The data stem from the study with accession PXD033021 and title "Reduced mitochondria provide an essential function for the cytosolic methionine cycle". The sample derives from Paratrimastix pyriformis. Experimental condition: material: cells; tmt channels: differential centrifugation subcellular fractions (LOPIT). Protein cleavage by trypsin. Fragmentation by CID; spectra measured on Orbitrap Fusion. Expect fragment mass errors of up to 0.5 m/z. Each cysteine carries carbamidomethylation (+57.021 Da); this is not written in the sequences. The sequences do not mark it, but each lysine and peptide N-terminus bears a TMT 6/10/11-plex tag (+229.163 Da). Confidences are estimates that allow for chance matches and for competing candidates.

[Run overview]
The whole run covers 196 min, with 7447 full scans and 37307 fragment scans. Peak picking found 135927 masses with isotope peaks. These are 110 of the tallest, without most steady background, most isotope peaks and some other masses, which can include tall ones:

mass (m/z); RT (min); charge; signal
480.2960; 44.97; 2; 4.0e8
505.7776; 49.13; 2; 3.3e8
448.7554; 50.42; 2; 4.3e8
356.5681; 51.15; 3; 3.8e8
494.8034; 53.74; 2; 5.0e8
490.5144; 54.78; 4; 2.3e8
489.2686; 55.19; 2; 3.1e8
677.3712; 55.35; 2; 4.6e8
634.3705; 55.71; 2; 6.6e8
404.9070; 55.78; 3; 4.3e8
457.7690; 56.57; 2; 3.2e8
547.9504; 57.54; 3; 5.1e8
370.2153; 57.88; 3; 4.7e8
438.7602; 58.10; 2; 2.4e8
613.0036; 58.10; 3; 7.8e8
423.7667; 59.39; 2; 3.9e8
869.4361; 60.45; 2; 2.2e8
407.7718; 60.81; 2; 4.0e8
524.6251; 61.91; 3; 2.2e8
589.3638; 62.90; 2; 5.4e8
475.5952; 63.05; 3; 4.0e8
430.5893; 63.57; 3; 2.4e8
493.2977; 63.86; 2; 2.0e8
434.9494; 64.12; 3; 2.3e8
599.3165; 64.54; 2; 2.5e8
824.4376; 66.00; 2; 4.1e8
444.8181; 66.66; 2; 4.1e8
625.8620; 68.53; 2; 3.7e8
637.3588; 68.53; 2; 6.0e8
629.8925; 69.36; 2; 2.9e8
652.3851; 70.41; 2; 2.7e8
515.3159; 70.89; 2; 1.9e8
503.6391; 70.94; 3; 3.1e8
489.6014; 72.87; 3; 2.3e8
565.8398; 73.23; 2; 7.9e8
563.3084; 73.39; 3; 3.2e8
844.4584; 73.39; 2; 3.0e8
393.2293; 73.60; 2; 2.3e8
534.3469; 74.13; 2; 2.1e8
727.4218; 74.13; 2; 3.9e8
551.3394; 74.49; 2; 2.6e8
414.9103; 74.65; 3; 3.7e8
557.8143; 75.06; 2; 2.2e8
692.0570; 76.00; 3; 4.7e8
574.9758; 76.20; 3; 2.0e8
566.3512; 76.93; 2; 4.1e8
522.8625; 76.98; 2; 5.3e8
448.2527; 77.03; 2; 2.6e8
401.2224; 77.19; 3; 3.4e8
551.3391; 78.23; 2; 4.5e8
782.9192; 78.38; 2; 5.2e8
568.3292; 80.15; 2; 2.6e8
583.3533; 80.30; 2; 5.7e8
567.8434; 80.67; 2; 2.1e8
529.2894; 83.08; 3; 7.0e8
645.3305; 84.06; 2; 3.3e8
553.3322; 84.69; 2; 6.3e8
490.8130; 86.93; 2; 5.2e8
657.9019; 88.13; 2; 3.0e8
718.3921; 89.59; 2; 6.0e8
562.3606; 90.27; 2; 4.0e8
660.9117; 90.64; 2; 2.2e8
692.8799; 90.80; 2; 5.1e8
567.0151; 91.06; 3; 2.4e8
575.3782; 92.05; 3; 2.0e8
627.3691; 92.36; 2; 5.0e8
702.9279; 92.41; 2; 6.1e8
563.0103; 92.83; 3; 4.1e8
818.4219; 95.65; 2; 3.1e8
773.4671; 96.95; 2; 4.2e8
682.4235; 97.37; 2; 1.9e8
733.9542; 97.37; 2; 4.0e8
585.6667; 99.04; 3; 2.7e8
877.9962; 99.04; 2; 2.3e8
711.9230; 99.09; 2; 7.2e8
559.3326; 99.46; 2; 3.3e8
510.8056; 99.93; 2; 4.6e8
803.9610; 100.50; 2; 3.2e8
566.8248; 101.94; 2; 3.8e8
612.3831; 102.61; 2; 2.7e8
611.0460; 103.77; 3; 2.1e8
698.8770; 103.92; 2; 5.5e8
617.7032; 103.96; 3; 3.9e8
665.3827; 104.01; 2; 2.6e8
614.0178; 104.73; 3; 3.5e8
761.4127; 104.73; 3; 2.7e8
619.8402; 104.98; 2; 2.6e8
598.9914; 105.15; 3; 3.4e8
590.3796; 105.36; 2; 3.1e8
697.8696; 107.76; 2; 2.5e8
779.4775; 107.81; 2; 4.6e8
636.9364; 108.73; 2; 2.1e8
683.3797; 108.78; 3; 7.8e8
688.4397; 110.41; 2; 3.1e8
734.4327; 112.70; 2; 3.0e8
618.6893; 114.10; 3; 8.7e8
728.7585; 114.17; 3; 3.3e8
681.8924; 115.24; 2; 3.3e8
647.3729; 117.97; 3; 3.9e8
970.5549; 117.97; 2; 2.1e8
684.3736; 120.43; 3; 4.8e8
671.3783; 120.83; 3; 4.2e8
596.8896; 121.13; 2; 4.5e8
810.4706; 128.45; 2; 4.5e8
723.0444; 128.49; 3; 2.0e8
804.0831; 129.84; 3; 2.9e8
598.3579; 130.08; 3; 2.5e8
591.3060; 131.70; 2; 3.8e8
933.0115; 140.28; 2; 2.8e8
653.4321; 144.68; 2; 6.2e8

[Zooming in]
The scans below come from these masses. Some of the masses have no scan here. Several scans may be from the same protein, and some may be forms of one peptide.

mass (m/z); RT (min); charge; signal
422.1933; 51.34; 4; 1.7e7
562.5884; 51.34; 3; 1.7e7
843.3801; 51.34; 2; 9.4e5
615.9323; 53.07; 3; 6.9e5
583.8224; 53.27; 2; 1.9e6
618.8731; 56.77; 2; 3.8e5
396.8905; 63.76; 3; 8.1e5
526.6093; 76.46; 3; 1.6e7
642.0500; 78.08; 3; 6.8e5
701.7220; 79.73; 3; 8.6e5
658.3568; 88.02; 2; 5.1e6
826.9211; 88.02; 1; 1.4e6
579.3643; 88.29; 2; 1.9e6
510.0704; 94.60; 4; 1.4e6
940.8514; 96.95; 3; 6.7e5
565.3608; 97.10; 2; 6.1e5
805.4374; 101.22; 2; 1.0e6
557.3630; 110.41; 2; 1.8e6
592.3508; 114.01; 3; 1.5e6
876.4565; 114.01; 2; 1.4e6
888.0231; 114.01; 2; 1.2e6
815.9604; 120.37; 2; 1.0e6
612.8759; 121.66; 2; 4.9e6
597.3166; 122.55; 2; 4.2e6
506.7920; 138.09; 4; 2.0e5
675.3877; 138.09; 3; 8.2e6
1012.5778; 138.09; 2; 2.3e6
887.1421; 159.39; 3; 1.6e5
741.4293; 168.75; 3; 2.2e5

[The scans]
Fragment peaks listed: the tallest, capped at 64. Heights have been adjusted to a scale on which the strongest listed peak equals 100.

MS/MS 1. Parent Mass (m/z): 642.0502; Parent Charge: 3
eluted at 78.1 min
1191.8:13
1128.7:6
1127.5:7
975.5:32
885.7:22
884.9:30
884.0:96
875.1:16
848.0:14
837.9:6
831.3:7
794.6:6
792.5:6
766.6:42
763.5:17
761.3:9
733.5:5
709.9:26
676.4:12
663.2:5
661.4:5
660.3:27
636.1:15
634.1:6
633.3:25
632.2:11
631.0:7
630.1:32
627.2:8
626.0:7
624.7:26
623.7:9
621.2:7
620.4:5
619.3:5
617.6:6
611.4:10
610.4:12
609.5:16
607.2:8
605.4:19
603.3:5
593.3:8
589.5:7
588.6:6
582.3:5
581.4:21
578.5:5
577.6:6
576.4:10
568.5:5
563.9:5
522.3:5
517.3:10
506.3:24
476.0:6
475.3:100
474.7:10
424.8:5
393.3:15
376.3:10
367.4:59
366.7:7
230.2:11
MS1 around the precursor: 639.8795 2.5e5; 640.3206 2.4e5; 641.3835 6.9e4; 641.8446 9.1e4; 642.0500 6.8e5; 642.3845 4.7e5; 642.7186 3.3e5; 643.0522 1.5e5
Interpretation: YLVASPDTDKK (0.99)
Interpreted peaks: {"367.4": "y2^2+", "376.3": "y1", "393.3": "b1", "424.8": "y3^2+", "475.3": "y4^2+", "506.3": "b2", "581.4": "y6^2+", "605.4": "b3", "624.7": "y7^2+", "636.1": "prec-H2O^3+", "660.3": "y8^2+", "676.4": "b4", "709.9": "y9^2+", "733.5": "y2", "763.5": "b5", "766.6": "y10^2+", "975.5": "b7", "1191.8": "b9"}

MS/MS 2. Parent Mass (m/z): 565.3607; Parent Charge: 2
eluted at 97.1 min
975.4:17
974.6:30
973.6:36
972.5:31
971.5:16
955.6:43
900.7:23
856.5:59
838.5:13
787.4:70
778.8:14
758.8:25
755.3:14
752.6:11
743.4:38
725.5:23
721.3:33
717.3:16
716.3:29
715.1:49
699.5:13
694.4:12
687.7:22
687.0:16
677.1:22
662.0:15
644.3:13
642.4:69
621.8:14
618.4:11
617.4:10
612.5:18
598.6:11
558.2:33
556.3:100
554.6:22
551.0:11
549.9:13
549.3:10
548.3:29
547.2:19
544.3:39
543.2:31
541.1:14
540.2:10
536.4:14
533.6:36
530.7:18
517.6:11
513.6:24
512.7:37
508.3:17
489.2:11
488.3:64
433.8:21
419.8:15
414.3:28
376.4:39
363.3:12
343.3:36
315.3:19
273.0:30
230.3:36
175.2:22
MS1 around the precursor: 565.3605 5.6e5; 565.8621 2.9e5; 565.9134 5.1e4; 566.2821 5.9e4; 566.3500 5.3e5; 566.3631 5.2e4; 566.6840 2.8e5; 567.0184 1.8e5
Interpretation: LAVETLVR (0.99)
Interpreted peaks: {"175.2": "y1", "315.3": "a1", "343.3": "b1", "414.3": "b2", "488.3": "y4", "489.2": "y4 13C", "556.3": "prec-H2O^2+", "617.4": "y5", "642.4": "b4", "725.5": "b5-H2O", "743.4": "b5", "787.4": "y7", "838.5": "b6-H2O", "856.5": "b6", "955.6": "b7"}

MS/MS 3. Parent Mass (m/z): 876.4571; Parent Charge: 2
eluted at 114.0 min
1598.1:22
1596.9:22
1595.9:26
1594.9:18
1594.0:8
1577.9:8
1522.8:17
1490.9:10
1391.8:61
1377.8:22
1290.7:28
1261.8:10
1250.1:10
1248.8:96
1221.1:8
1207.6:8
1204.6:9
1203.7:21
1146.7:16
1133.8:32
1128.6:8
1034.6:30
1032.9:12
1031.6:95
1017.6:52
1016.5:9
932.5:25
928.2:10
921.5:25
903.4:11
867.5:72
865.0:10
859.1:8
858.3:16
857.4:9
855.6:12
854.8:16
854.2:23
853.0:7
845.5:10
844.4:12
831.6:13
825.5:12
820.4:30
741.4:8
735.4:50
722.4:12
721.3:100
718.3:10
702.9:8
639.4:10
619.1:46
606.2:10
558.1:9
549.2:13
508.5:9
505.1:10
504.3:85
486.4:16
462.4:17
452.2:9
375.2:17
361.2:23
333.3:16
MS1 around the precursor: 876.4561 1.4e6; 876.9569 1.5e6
Interpretation: MTSGDVTLVDELSR (0.99)
Interpreted peaks: {"333.3": "a1", "361.2": "b1", "375.2": "y3", "462.4": "b2", "486.4": "y4-H2O", "504.3": "y4", "505.1": "y4 13C", "549.2": "b3", "718.3": "y6", "721.3": "b5", "722.4": "b5 13C", "820.4": "b6", "831.6": "y7", "867.5": "prec-H2O^2+", "921.5": "b7", "932.5": "y8", "1016.5": "b8-H2O", "1031.6": "y9", "1034.6": "b8", "1128.6": "y10-H2O", "1133.8": "b9", "1146.7": "y10", "1203.7": "y11", "1204.6": "y11 13C", "1248.8": "b10", "1290.7": "y12", "1377.8": "b11", "1391.8": "y13", "1490.9": "b12", "1577.9": "b13"}

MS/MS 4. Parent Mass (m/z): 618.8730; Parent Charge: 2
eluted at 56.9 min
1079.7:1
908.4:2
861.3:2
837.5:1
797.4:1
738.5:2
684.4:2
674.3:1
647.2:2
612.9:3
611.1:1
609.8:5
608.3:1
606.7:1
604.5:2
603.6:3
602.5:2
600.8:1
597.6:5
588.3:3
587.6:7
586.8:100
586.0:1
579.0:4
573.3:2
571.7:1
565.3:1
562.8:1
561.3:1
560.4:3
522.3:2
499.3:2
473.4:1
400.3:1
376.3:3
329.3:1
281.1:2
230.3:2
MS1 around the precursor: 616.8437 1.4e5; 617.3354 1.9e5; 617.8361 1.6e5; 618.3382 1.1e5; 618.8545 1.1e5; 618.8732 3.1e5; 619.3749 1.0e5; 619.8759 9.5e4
Interpretation: VAVSGM(ox)AK (0.90)
Interpreted peaks: {"376.3": "y1", "499.3": "b3", "586.8": "b4", "609.8": "prec-H2O^2+"}

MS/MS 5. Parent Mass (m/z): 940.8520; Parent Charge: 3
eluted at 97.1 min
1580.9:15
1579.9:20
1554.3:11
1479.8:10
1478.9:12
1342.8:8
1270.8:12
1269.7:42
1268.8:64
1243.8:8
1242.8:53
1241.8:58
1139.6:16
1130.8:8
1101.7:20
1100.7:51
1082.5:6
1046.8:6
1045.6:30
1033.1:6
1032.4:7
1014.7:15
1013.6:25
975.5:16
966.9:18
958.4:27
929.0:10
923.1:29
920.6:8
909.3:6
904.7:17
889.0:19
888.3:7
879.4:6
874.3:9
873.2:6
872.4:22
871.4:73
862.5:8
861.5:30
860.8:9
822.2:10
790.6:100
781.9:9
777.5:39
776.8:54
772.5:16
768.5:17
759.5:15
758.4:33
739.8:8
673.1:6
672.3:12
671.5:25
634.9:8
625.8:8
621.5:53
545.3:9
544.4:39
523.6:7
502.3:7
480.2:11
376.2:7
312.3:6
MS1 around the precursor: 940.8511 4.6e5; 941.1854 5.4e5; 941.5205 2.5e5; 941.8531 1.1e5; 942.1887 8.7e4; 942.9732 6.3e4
Interpretation: TTPAASPSASPAPLTPVSSPTEPAK (0.99)
Interpreted peaks: {"376.2": "y1", "523.6": "y8^2+", "544.4": "y3", "545.3": "y3 13C", "621.5": "y10^2+", "634.9": "b12^2+", "671.5": "b5", "672.3": "y11^2+", "758.4": "b6", "759.5": "b6 13C", "776.8": "y13^2+", "790.6": "b15^2+", "861.5": "y15^2+", "871.4": "y6", "872.4": "y6 13C", "904.7": "y16^2+", "923.1": "b18-H2O^2+", "1013.6": "b9", "1014.7": "b9 13C", "1032.4": "y19^2+", "1045.6": "y8", "1046.8": "y8 13C", "1100.7": "b10", "1101.7": "b10 13C", "1139.6": "b22^2+", "1241.8": "y10", "1242.8": "y10 13C", "1268.8": "b12", "1269.7": "b12 13C", "1342.8": "y11", "1478.9": "b14", "1479.8": "b14 13C", "1579.9": "b15", "1580.9": "b15 13C"}

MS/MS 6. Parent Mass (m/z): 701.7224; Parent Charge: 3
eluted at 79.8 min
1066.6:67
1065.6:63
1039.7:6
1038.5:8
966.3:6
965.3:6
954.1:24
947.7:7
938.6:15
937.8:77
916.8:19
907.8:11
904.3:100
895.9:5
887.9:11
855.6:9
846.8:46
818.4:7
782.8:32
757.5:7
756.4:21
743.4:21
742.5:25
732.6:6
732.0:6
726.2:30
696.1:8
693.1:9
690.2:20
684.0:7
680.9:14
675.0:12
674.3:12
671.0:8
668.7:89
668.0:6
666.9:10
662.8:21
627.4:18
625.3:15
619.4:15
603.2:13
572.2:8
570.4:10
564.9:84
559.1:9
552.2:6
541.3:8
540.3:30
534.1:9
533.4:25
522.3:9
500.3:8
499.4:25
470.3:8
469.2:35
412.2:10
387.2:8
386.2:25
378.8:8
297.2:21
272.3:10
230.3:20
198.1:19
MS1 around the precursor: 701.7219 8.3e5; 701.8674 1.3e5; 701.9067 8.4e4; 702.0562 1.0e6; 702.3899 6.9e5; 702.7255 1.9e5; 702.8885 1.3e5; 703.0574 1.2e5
Interpretation: no reliable match

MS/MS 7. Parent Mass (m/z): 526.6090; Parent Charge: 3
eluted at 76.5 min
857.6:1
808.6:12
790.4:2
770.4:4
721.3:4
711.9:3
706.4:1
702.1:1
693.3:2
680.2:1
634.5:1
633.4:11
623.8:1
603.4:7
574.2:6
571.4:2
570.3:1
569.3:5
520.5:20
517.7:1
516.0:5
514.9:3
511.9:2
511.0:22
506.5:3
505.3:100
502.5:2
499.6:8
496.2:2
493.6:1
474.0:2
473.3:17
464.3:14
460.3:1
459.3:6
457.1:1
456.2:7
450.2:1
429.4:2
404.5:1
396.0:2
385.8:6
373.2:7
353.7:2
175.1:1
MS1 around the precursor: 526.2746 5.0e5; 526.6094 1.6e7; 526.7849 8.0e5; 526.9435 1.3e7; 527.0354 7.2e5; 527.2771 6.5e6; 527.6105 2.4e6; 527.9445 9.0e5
Interpretation: MVNFSHIM(ox)PTR (0.99)
Interpreted peaks: {"373.2": "y3", "385.8": "y6^2+", "429.4": "y7^2+", "464.3": "b6-H2O^2+", "473.3": "b6^2+", "574.2": "b3", "603.4": "b8^2+", "633.4": "y5", "634.5": "y5 13C", "721.3": "b4", "770.4": "y6", "790.4": "b5-H2O", "808.6": "b5"}

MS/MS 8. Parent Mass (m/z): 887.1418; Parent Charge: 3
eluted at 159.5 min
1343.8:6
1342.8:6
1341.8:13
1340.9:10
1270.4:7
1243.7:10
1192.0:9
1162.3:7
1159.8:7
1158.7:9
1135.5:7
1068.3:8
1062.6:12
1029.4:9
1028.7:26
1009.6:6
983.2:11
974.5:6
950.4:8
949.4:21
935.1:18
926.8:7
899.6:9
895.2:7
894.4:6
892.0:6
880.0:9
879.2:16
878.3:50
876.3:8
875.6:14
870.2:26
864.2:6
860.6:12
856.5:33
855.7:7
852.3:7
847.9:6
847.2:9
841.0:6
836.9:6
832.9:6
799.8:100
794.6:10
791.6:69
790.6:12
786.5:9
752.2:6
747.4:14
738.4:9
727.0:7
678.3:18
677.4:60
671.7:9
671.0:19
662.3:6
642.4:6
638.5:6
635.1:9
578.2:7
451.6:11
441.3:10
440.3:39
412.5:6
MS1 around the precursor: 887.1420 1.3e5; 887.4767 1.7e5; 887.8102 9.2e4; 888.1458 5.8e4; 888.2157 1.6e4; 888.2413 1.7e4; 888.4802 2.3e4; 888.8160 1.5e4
Interpretation: PLPPLFNFNAQELASNPELYR (0.99)
Interpreted peaks: {"412.5": "a2", "440.3": "b2", "441.3": "b2 13C", "671.0": "b10^2+", "677.4": "y5", "678.3": "y5 13C", "747.4": "b5", "790.6": "b12-H2O^2+", "791.6": "y6", "799.8": "b12^2+", "847.2": "b13-H2O^2+", "856.5": "b13^2+", "878.3": "y7", "879.2": "y7 13C", "894.4": "b6", "935.1": "b15^2+", "949.4": "y8", "950.4": "y8 13C", "983.2": "b16-H2O^2+", "1062.6": "y9", "1340.9": "b10"}

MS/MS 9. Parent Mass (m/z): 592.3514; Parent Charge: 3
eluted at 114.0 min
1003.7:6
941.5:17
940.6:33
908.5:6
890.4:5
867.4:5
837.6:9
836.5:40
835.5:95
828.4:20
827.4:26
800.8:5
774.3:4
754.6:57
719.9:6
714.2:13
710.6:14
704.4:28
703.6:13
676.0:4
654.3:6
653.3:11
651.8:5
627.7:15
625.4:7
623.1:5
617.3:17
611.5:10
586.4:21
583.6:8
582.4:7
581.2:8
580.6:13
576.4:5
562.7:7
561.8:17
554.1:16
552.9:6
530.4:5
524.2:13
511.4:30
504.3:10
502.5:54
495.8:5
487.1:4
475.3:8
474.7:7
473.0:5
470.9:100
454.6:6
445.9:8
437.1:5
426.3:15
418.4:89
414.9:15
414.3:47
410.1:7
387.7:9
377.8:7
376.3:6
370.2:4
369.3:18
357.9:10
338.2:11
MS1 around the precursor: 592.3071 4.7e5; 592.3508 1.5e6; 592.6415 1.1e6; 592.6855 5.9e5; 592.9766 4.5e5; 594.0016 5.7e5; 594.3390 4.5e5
Interpretation: EAVQGLIPLAQGPPR (0.99)
Interpreted peaks: {"369.3": "y3", "370.2": "y3 13C", "414.3": "b6^2+", "418.4": "y8^2+", "426.3": "y4", "470.9": "b7^2+", "586.4": "prec-H2O^3+", "611.5": "b10^2+", "625.4": "y6", "827.4": "b6", "835.5": "y8", "836.5": "y8 13C", "940.6": "b7", "941.5": "b7 13C"}

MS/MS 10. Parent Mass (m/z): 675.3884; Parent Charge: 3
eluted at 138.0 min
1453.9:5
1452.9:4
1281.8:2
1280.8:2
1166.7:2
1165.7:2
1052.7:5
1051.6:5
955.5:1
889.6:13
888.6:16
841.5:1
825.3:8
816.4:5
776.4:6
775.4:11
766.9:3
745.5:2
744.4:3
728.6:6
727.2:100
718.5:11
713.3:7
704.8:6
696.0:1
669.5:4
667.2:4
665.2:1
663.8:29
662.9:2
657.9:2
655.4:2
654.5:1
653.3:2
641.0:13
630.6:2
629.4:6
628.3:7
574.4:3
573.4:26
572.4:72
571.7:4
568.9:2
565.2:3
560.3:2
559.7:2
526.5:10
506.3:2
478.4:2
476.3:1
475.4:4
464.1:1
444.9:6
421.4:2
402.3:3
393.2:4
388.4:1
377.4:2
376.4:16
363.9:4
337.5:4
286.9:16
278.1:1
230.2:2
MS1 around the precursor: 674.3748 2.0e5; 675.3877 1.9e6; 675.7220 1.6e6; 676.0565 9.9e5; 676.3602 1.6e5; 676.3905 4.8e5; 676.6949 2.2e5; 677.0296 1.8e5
Interpretation: GDLLFLYNDATPVK (0.99)
Interpreted peaks: {"286.9": "y3^2+", "337.5": "y4^2+", "376.4": "y1", "377.4": "y1 13C", "402.3": "b2", "475.4": "y2", "476.3": "y2 13C", "478.4": "y7-H2O^2+", "526.5": "b7^2+", "572.4": "y3", "573.4": "y3 13C", "628.3": "b4", "641.0": "b9^2+", "669.5": "prec-H2O^3+", "727.2": "b11^2+", "744.4": "y5", "745.5": "y5 13C", "775.4": "b5 or b12^2+", "825.3": "b13^2+", "888.6": "b6", "1051.6": "b7", "1165.7": "b8", "1452.9": "b11"}

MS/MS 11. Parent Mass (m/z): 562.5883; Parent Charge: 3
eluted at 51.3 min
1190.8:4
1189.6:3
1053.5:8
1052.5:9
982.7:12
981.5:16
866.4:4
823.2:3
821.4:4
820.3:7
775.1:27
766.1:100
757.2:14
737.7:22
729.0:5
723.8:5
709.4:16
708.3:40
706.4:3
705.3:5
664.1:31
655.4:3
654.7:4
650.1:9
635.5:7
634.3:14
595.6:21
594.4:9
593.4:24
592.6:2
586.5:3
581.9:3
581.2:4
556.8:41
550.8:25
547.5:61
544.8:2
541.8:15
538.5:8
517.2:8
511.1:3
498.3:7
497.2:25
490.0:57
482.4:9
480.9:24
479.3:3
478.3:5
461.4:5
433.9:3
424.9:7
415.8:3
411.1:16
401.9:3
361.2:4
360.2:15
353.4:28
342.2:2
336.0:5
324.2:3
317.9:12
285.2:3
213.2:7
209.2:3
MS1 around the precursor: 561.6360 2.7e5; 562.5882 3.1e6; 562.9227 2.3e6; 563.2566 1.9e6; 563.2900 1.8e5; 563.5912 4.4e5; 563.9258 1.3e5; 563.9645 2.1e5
Interpretation: TFDDGTDAHHFGH (0.99)
Interpreted peaks: {"213.2": "y2", "317.9": "y5^2+", "342.2": "y3-H2O", "353.4": "y6^2+", "360.2": "y3", "361.2": "y3 13C", "411.1": "y7^2+", "433.9": "b6^2+", "461.4": "y8^2+", "478.3": "b2", "480.9": "y9-H2O^2+", "482.4": "b7-H2O^2+", "490.0": "y9^2+", "497.2": "y4", "498.3": "y4 13C", "547.5": "y10^2+", "556.8": "prec-H2O^3+", "593.4": "b3", "594.4": "b3 13C", "595.6": "b9^2+", "634.3": "y5", "664.1": "b10^2+", "705.3": "y6", "706.4": "y6 13C", "708.3": "b4", "709.4": "b4 13C", "737.7": "b11^2+", "766.1": "b12^2+", "820.3": "y7", "821.4": "y7 13C", "866.4": "b6", "981.5": "b7", "1052.5": "b8", "1189.6": "b9"}

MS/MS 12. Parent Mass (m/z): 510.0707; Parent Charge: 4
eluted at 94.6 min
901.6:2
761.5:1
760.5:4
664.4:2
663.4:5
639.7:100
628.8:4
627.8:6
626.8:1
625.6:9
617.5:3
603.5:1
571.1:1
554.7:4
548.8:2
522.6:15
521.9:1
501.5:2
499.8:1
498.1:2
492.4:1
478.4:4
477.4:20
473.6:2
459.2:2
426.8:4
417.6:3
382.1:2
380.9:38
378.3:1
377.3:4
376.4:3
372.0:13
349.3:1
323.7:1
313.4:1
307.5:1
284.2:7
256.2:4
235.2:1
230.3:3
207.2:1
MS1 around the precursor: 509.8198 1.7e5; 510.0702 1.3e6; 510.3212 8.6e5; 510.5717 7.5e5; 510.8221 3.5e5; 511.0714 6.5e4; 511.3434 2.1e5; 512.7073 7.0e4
Interpretation: FPIVKPHPWTK (0.99)
Interpreted peaks: {"372.0": "y4-H2O^2+", "376.4": "y1", "377.3": "b1", "378.3": "b1 13C", "380.9": "y4^2+", "477.4": "y2", "478.4": "y2 13C", "522.6": "b5^2+", "639.7": "b7^2+", "663.4": "y3", "664.4": "y3 13C", "760.5": "y4", "761.5": "y4 13C"}

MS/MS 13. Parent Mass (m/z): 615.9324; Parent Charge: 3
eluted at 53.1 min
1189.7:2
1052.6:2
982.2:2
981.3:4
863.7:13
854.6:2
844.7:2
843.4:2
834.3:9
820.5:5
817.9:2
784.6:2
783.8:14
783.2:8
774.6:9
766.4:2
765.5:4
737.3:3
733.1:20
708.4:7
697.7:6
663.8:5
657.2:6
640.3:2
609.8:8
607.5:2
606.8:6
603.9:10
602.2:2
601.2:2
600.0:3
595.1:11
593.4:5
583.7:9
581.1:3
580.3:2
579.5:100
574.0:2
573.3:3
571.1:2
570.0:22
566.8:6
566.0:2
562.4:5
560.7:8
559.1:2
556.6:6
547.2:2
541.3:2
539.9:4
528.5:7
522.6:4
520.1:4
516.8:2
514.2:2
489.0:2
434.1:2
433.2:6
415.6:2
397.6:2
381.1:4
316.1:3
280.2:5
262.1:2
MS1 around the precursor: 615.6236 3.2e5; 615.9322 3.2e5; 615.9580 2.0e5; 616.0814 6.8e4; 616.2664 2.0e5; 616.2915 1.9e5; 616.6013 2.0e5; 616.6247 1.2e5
Compared with scan 11, the neutral mass is about 160.03 Da heavier. The peaks in common include that scan's b3, b4, b8, b9^2+ and b10^2+. Shifted by that mass, divided by the ion's charge: that scan's y3 to 520.1 (y4 here), y4 to 657.2 (y5 here), y6^2+ to 433.2 (y7^2+ here), y9^2+ to 570.0 (y10^2+ here).
Interpretation: TFDDGTDAHHFGHC (0.99)
Interpreted peaks: {"316.1": "y2", "433.2": "y7^2+", "520.1": "y4", "570.0": "y10^2+", "593.4": "b3", "595.1": "b9^2+", "657.2": "y5", "663.8": "b10^2+", "708.4": "b4", "765.5": "b5", "766.4": "b5 13C", "834.3": "b13^2+", "1052.6": "b8"}

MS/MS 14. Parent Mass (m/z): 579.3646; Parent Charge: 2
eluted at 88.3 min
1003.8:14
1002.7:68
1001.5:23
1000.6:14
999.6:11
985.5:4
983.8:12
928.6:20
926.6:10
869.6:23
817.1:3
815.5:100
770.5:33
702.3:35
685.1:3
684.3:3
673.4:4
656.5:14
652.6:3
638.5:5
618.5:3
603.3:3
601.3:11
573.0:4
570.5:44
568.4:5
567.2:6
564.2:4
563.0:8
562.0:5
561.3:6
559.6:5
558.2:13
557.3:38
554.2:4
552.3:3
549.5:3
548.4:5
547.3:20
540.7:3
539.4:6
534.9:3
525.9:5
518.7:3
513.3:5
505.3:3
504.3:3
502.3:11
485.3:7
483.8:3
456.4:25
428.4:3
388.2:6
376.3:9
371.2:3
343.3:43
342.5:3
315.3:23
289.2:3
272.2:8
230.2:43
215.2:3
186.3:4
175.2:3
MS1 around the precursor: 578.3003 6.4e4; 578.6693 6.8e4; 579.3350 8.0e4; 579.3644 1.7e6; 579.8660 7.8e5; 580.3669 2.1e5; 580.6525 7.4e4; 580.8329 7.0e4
Interpretation: IITVNVGGR (0.99)
Interpreted peaks: {"175.2": "y1", "215.2": "y2-NH3", "272.2": "y3-NH3", "289.2": "y3", "315.3": "a1", "343.3": "b1", "371.2": "y4-NH3", "388.2": "y4", "428.4": "a2", "456.4": "b2", "485.3": "y5-NH3", "502.3": "y5", "539.4": "b3-H2O", "557.3": "b3", "558.2": "b3 13C", "570.5": "prec-H2O^2+", "601.3": "y6", "638.5": "b4-H2O", "656.5": "b4", "702.3": "y7", "770.5": "b5", "815.5": "y8", "869.6": "b6", "926.6": "b7", "983.8": "b8"}

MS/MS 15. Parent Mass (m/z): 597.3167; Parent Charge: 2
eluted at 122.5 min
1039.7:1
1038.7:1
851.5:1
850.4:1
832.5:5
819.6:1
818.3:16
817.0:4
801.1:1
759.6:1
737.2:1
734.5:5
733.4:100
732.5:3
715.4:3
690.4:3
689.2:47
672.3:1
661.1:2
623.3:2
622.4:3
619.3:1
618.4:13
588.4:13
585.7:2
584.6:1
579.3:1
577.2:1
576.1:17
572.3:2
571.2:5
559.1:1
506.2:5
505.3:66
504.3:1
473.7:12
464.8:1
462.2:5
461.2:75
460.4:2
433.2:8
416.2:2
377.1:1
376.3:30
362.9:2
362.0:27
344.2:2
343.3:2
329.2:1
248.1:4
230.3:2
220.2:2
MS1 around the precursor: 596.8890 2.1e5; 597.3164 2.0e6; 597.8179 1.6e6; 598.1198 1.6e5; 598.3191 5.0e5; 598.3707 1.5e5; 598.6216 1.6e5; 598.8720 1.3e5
Interpretation: unassigned

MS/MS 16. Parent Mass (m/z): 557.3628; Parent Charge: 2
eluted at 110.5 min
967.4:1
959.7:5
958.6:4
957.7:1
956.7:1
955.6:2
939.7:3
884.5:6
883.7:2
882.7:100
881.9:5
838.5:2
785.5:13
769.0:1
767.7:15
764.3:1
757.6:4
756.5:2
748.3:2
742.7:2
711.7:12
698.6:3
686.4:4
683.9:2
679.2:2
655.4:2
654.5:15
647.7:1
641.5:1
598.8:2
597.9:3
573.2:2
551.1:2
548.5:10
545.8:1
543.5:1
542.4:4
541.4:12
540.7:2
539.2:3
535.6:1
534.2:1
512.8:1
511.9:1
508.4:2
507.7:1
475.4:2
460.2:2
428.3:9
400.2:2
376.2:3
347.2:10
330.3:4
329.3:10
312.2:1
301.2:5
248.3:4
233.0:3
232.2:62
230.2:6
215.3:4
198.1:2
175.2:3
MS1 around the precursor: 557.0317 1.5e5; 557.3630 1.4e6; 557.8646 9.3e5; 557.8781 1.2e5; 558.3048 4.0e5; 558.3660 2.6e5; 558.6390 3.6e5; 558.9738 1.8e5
Interpretation: VVILLN(deam)GR (0.99)
Interpreted peaks: {"175.2": "y1", "232.2": "y2", "301.2": "a1", "329.3": "b1", "347.2": "y3", "400.2": "a2", "428.3": "b2", "460.2": "y4", "541.4": "b3", "542.4": "b3 13C", "548.5": "prec-H2O^2+", "654.5": "b4", "655.4": "b4 13C", "686.4": "y6", "767.7": "b5", "785.5": "y7", "882.7": "b6", "883.7": "b6 13C", "939.7": "b7"}

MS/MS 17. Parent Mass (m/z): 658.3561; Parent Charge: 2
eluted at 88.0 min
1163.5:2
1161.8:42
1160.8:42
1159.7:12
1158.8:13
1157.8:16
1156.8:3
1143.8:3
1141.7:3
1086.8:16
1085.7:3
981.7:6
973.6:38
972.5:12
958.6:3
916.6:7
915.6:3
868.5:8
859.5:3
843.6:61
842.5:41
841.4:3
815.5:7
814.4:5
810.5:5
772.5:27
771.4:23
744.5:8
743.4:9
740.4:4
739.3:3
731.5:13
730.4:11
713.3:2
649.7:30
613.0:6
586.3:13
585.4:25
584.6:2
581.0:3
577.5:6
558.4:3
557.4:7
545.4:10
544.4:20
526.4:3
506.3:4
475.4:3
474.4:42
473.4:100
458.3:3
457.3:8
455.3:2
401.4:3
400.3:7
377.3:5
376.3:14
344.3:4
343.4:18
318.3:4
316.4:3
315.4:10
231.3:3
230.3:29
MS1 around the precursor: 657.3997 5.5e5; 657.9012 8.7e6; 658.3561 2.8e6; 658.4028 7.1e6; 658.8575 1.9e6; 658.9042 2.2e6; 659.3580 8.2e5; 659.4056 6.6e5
Interpretation: LYAYQLCR (0.90)
Interpreted peaks: {"315.4": "a1", "318.3": "y2-NH3", "343.4": "b1", "506.3": "b2", "577.5": "b3", "739.3": "y5", "740.4": "b4", "810.5": "y6", "868.5": "b5", "973.6": "y7", "981.7": "b6", "1141.7": "b7"}

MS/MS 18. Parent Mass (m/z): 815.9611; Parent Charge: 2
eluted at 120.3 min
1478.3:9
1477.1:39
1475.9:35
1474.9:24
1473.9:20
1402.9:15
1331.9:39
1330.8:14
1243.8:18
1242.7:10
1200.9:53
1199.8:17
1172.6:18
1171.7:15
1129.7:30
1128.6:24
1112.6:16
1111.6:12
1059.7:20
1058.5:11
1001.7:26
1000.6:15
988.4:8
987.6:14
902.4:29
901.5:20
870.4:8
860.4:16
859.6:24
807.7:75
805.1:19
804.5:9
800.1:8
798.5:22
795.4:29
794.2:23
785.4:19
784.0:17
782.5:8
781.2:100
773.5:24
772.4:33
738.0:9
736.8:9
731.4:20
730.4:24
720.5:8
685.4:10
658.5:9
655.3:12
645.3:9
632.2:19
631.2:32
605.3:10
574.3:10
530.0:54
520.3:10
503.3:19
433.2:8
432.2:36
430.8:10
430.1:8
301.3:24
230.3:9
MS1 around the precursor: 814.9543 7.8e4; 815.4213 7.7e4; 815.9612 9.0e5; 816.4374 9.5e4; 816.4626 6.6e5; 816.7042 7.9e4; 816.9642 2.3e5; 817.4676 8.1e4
Interpretation: AMAQVEQALALTR (0.99)
Interpreted peaks: {"301.3": "b1", "432.2": "b2", "433.2": "b2 13C", "503.3": "b3", "631.2": "b4", "730.4": "b5", "772.4": "y7", "807.7": "prec-NH3^2+", "859.6": "b6", "860.4": "b6 13C", "901.5": "y8", "987.6": "b7", "988.4": "b7 13C", "1000.6": "y9", "1058.5": "b8", "1111.6": "y10-NH3", "1128.6": "y10", "1171.7": "b9", "1199.8": "y11", "1242.7": "b10", "1330.8": "y12"}

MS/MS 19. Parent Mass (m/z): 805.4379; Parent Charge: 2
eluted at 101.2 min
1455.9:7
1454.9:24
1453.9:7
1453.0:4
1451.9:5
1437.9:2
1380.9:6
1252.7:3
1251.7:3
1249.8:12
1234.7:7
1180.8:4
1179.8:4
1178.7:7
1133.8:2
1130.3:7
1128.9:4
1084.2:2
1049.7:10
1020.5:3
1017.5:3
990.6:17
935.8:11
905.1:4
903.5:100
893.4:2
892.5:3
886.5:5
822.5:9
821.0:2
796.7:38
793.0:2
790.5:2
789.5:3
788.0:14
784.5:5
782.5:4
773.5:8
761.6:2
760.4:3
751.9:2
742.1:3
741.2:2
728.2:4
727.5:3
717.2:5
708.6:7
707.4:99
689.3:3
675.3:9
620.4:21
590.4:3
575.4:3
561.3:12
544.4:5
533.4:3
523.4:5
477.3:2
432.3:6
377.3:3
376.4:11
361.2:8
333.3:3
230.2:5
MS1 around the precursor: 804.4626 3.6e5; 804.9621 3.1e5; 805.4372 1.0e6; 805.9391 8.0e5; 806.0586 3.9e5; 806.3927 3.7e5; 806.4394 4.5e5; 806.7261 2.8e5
Interpretation: MAENLDSPFK (0.99)
Interpreted peaks: {"333.3": "a1", "361.2": "b1", "376.4": "y1", "377.3": "y1 13C", "432.3": "b2", "523.4": "y2", "533.4": "a3", "561.3": "b3", "620.4": "y3", "675.3": "b4", "707.4": "y4", "796.7": "prec-H2O^2+", "822.5": "y5", "886.5": "b6-NH3", "903.5": "b6", "935.8": "y6", "990.6": "b7", "1049.7": "y7", "1178.7": "y8", "1179.8": "y8 13C", "1234.7": "b9", "1249.8": "y9"}

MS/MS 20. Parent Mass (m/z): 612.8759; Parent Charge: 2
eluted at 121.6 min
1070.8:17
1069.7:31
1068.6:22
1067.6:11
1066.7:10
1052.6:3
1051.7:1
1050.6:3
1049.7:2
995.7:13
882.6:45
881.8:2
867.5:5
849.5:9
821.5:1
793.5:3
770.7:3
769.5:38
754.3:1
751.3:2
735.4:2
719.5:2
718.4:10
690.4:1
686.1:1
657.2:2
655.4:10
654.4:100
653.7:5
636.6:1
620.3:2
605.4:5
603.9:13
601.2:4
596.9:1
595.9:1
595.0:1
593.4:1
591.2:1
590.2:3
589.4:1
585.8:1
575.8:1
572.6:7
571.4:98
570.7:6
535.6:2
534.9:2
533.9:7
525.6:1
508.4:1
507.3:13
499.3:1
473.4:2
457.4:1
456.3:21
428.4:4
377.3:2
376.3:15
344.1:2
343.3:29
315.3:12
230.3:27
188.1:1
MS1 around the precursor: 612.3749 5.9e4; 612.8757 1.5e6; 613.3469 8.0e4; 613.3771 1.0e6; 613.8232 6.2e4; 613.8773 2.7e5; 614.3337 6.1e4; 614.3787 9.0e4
Interpretation: none found

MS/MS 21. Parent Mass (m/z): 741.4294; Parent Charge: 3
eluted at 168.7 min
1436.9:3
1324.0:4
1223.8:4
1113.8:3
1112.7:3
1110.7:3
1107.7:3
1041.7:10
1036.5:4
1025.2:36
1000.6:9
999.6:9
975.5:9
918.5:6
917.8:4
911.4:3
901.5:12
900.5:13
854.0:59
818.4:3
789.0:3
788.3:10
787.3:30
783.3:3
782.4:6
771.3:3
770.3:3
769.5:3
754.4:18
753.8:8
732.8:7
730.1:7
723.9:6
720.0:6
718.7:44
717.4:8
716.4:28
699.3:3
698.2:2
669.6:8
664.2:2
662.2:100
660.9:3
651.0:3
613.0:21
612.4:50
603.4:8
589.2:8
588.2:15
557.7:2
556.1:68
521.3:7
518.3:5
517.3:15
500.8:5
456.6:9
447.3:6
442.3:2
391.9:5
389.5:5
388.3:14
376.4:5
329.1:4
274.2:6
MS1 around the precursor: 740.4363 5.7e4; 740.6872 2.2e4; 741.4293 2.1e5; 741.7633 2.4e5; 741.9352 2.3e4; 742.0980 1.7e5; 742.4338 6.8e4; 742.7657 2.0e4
Interpretation: SPLAALEQAIVLAQAENVR (0.99)
Interpreted peaks: {"274.2": "y2", "388.3": "y3", "389.5": "y3 13C", "456.6": "b7^2+", "517.3": "y4", "518.3": "y4 13C", "556.1": "b9^2+", "588.2": "y5", "589.2": "y5 13C", "603.4": "b10-H2O^2+", "612.4": "b10^2+", "662.2": "b11^2+", "669.6": "b5", "699.3": "y6-NH3", "716.4": "y6", "717.4": "y6 13C", "718.7": "b12^2+", "753.8": "b13^2+", "782.4": "b6", "783.3": "b6 13C", "787.3": "y7", "788.3": "y7 13C", "854.0": "b15^2+", "900.5": "y8", "911.4": "b7", "975.5": "b17^2+", "999.6": "y9", "1110.7": "b9", "1112.7": "y10", "1113.8": "y10 13C", "1223.8": "b10"}

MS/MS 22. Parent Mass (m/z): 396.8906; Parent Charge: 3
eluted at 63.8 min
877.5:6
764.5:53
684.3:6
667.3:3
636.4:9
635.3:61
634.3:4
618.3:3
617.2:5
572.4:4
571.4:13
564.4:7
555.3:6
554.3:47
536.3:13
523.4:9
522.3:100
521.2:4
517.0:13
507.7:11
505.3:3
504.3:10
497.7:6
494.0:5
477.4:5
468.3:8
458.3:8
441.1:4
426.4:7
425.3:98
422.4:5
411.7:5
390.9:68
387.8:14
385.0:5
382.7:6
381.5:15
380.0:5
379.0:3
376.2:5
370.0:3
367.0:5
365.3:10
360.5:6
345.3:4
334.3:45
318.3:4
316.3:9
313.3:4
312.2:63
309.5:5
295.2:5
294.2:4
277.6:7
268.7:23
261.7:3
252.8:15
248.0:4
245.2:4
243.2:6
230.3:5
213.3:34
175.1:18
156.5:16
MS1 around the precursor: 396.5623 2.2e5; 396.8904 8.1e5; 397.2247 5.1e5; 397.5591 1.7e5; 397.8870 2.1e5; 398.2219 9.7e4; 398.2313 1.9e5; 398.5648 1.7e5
Interpretation: YELELHR (0.99)
Interpreted peaks: {"175.1": "y1", "213.3": "y3^2+", "268.7": "y4-H2O^2+", "294.2": "y2-H2O", "295.2": "y2-NH3", "312.2": "y2", "334.3": "y5^2+", "365.3": "a1", "382.7": "b4^2+", "390.9": "prec-H2O^3+", "425.3": "y3", "426.4": "y3 13C", "504.3": "b2-H2O", "505.3": "b2-H2O 13C", "507.7": "b6^2+", "522.3": "b2", "523.4": "b2 13C", "536.3": "y4-H2O", "554.3": "y4", "555.3": "y4 13C", "635.3": "b3", "636.4": "b3 13C", "667.3": "y5", "764.5": "b4", "877.5": "b5"}

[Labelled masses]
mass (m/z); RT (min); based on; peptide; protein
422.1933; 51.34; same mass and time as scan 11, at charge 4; TFDDGTDAHHFGH; 60S ribosomal protein RL27 (A0ABQ8UVH3)
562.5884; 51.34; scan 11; TFDDGTDAHHFGH; 60S ribosomal protein RL27 (A0ABQ8UVH3)
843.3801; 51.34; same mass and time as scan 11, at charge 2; TFDDGTDAHHFGH; 60S ribosomal protein RL27 (A0ABQ8UVH3)
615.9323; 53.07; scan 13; TFDDGTDAHHFGHC; 60S ribosomal protein RL27 (A0ABQ8UVH3)
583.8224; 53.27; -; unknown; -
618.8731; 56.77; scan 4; VAVSGM(ox)AK; CAMK protein kinase (A0ABQ8UIU9)
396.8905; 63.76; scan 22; YELELHR; Uncharacterized protein (A0ABQ8UH72)
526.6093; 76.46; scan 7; MVNFSHIM(ox)PTR; 60S ribosomal protein RL27 (A0ABQ8UVH3)
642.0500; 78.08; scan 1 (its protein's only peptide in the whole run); YLVASPDTDKK; Serine/threonine-protein kinase RUNKEL (A0ABQ8UUY5) (rests on one peptide)
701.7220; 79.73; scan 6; unknown; -
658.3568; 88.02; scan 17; LYAYQLCR; Glycogen synthase kinase-3 beta (A0ABQ8UA18)
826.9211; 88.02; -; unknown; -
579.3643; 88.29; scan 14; IITVNVGGR; CAMK protein kinase (A0ABQ8UIU9)
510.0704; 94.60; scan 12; FPIVKPHPWTK; Glycogen synthase kinase-3 beta (A0ABQ8UA18)
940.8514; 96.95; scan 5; TTPAASPSASPAPLTPVSSPTEPAK; Uncharacterized protein (A0ABQ8UJX8)
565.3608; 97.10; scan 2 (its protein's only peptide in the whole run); LAVETLVR; Uncharacterized protein (A0ABQ8U5B0) (rests on one peptide)
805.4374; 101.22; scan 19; MAENLDSPFK; Uncharacterized protein (A0ABQ8UJX8)
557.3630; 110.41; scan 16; VVILLN(deam)GR; 60S ribosomal protein RL27 (A0ABQ8UVH3)
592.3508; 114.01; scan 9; EAVQGLIPLAQGPPR; Uncharacterized protein (A0ABQ8UH72)
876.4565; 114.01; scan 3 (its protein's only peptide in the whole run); MTSGDVTLVDELSR; Beta-catenin-interacting ICAT domain-containing protein (A0ABQ8UHH8) (rests on one peptide)
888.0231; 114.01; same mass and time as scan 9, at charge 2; EAVQGLIPLAQGPPR; Uncharacterized protein (A0ABQ8UH72)
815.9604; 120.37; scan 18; AMAQVEQALALTR; Tetratricopeptide repeat protein 27 (A0ABQ8UQM0)
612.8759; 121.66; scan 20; unknown; -
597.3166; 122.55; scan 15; unknown; -
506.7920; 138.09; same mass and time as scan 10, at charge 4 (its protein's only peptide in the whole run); GDLLFLYNDATPVK; Signal peptidase complex catalytic subunit SEC11 (A0ABQ8UXP8) (rests on one peptide)
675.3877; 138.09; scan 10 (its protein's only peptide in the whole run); GDLLFLYNDATPVK; Signal peptidase complex catalytic subunit SEC11 (A0ABQ8UXP8) (rests on one peptide)
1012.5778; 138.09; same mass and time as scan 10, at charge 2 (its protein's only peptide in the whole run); GDLLFLYNDATPVK; Signal peptidase complex catalytic subunit SEC11 (A0ABQ8UXP8) (rests on one peptide)
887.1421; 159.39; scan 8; PLPPLFNFNAQELASNPELYR; Glycogen synthase kinase-3 beta (A0ABQ8UA18)
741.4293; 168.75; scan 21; SPLAALEQAIVLAQAENVR; Tetratricopeptide repeat protein 27 (A0ABQ8UQM0)

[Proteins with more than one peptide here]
- Scans 4 and 14: 2 peptides of CAMK protein kinase (PAPYR_6893, A0ABQ8UIU9). These scans cover residues 48-56 and 1453-1460 of its 1679 residues.
- Scans 5 and 19: 2 peptides of Uncharacterized protein (PAPYR_5488, A0ABQ8UJX8). These scans cover residues 43-52 and 151-175 of its 216 residues.
- Scans 7, 11, 13 and 16: 4 peptides of 60S ribosomal protein RL27 (PAPYR_1098, A0ABQ8UVH3). These scans cover residues 9-16, 27-40 and 73-83 of its 134 residues.
- Scans 8, 12 and 17: 3 peptides of Glycogen synthase kinase-3 beta (PAPYR_8683, A0ABQ8UA18). These scans cover residues 160-167, 309-319 and 371-391 of its 2411 residues.
- Scans 9 and 22: 2 peptides of Uncharacterized protein (PAPYR_8693, A0ABQ8UH72). These scans cover residues 78-84 and 154-168 of its 926 residues.
- Scans 18 and 21: 2 peptides of Tetratricopeptide repeat protein 27 (PAPYR_2013, A0ABQ8UQM0). These scans cover residues 372-390 and 484-496 of its 876 residues.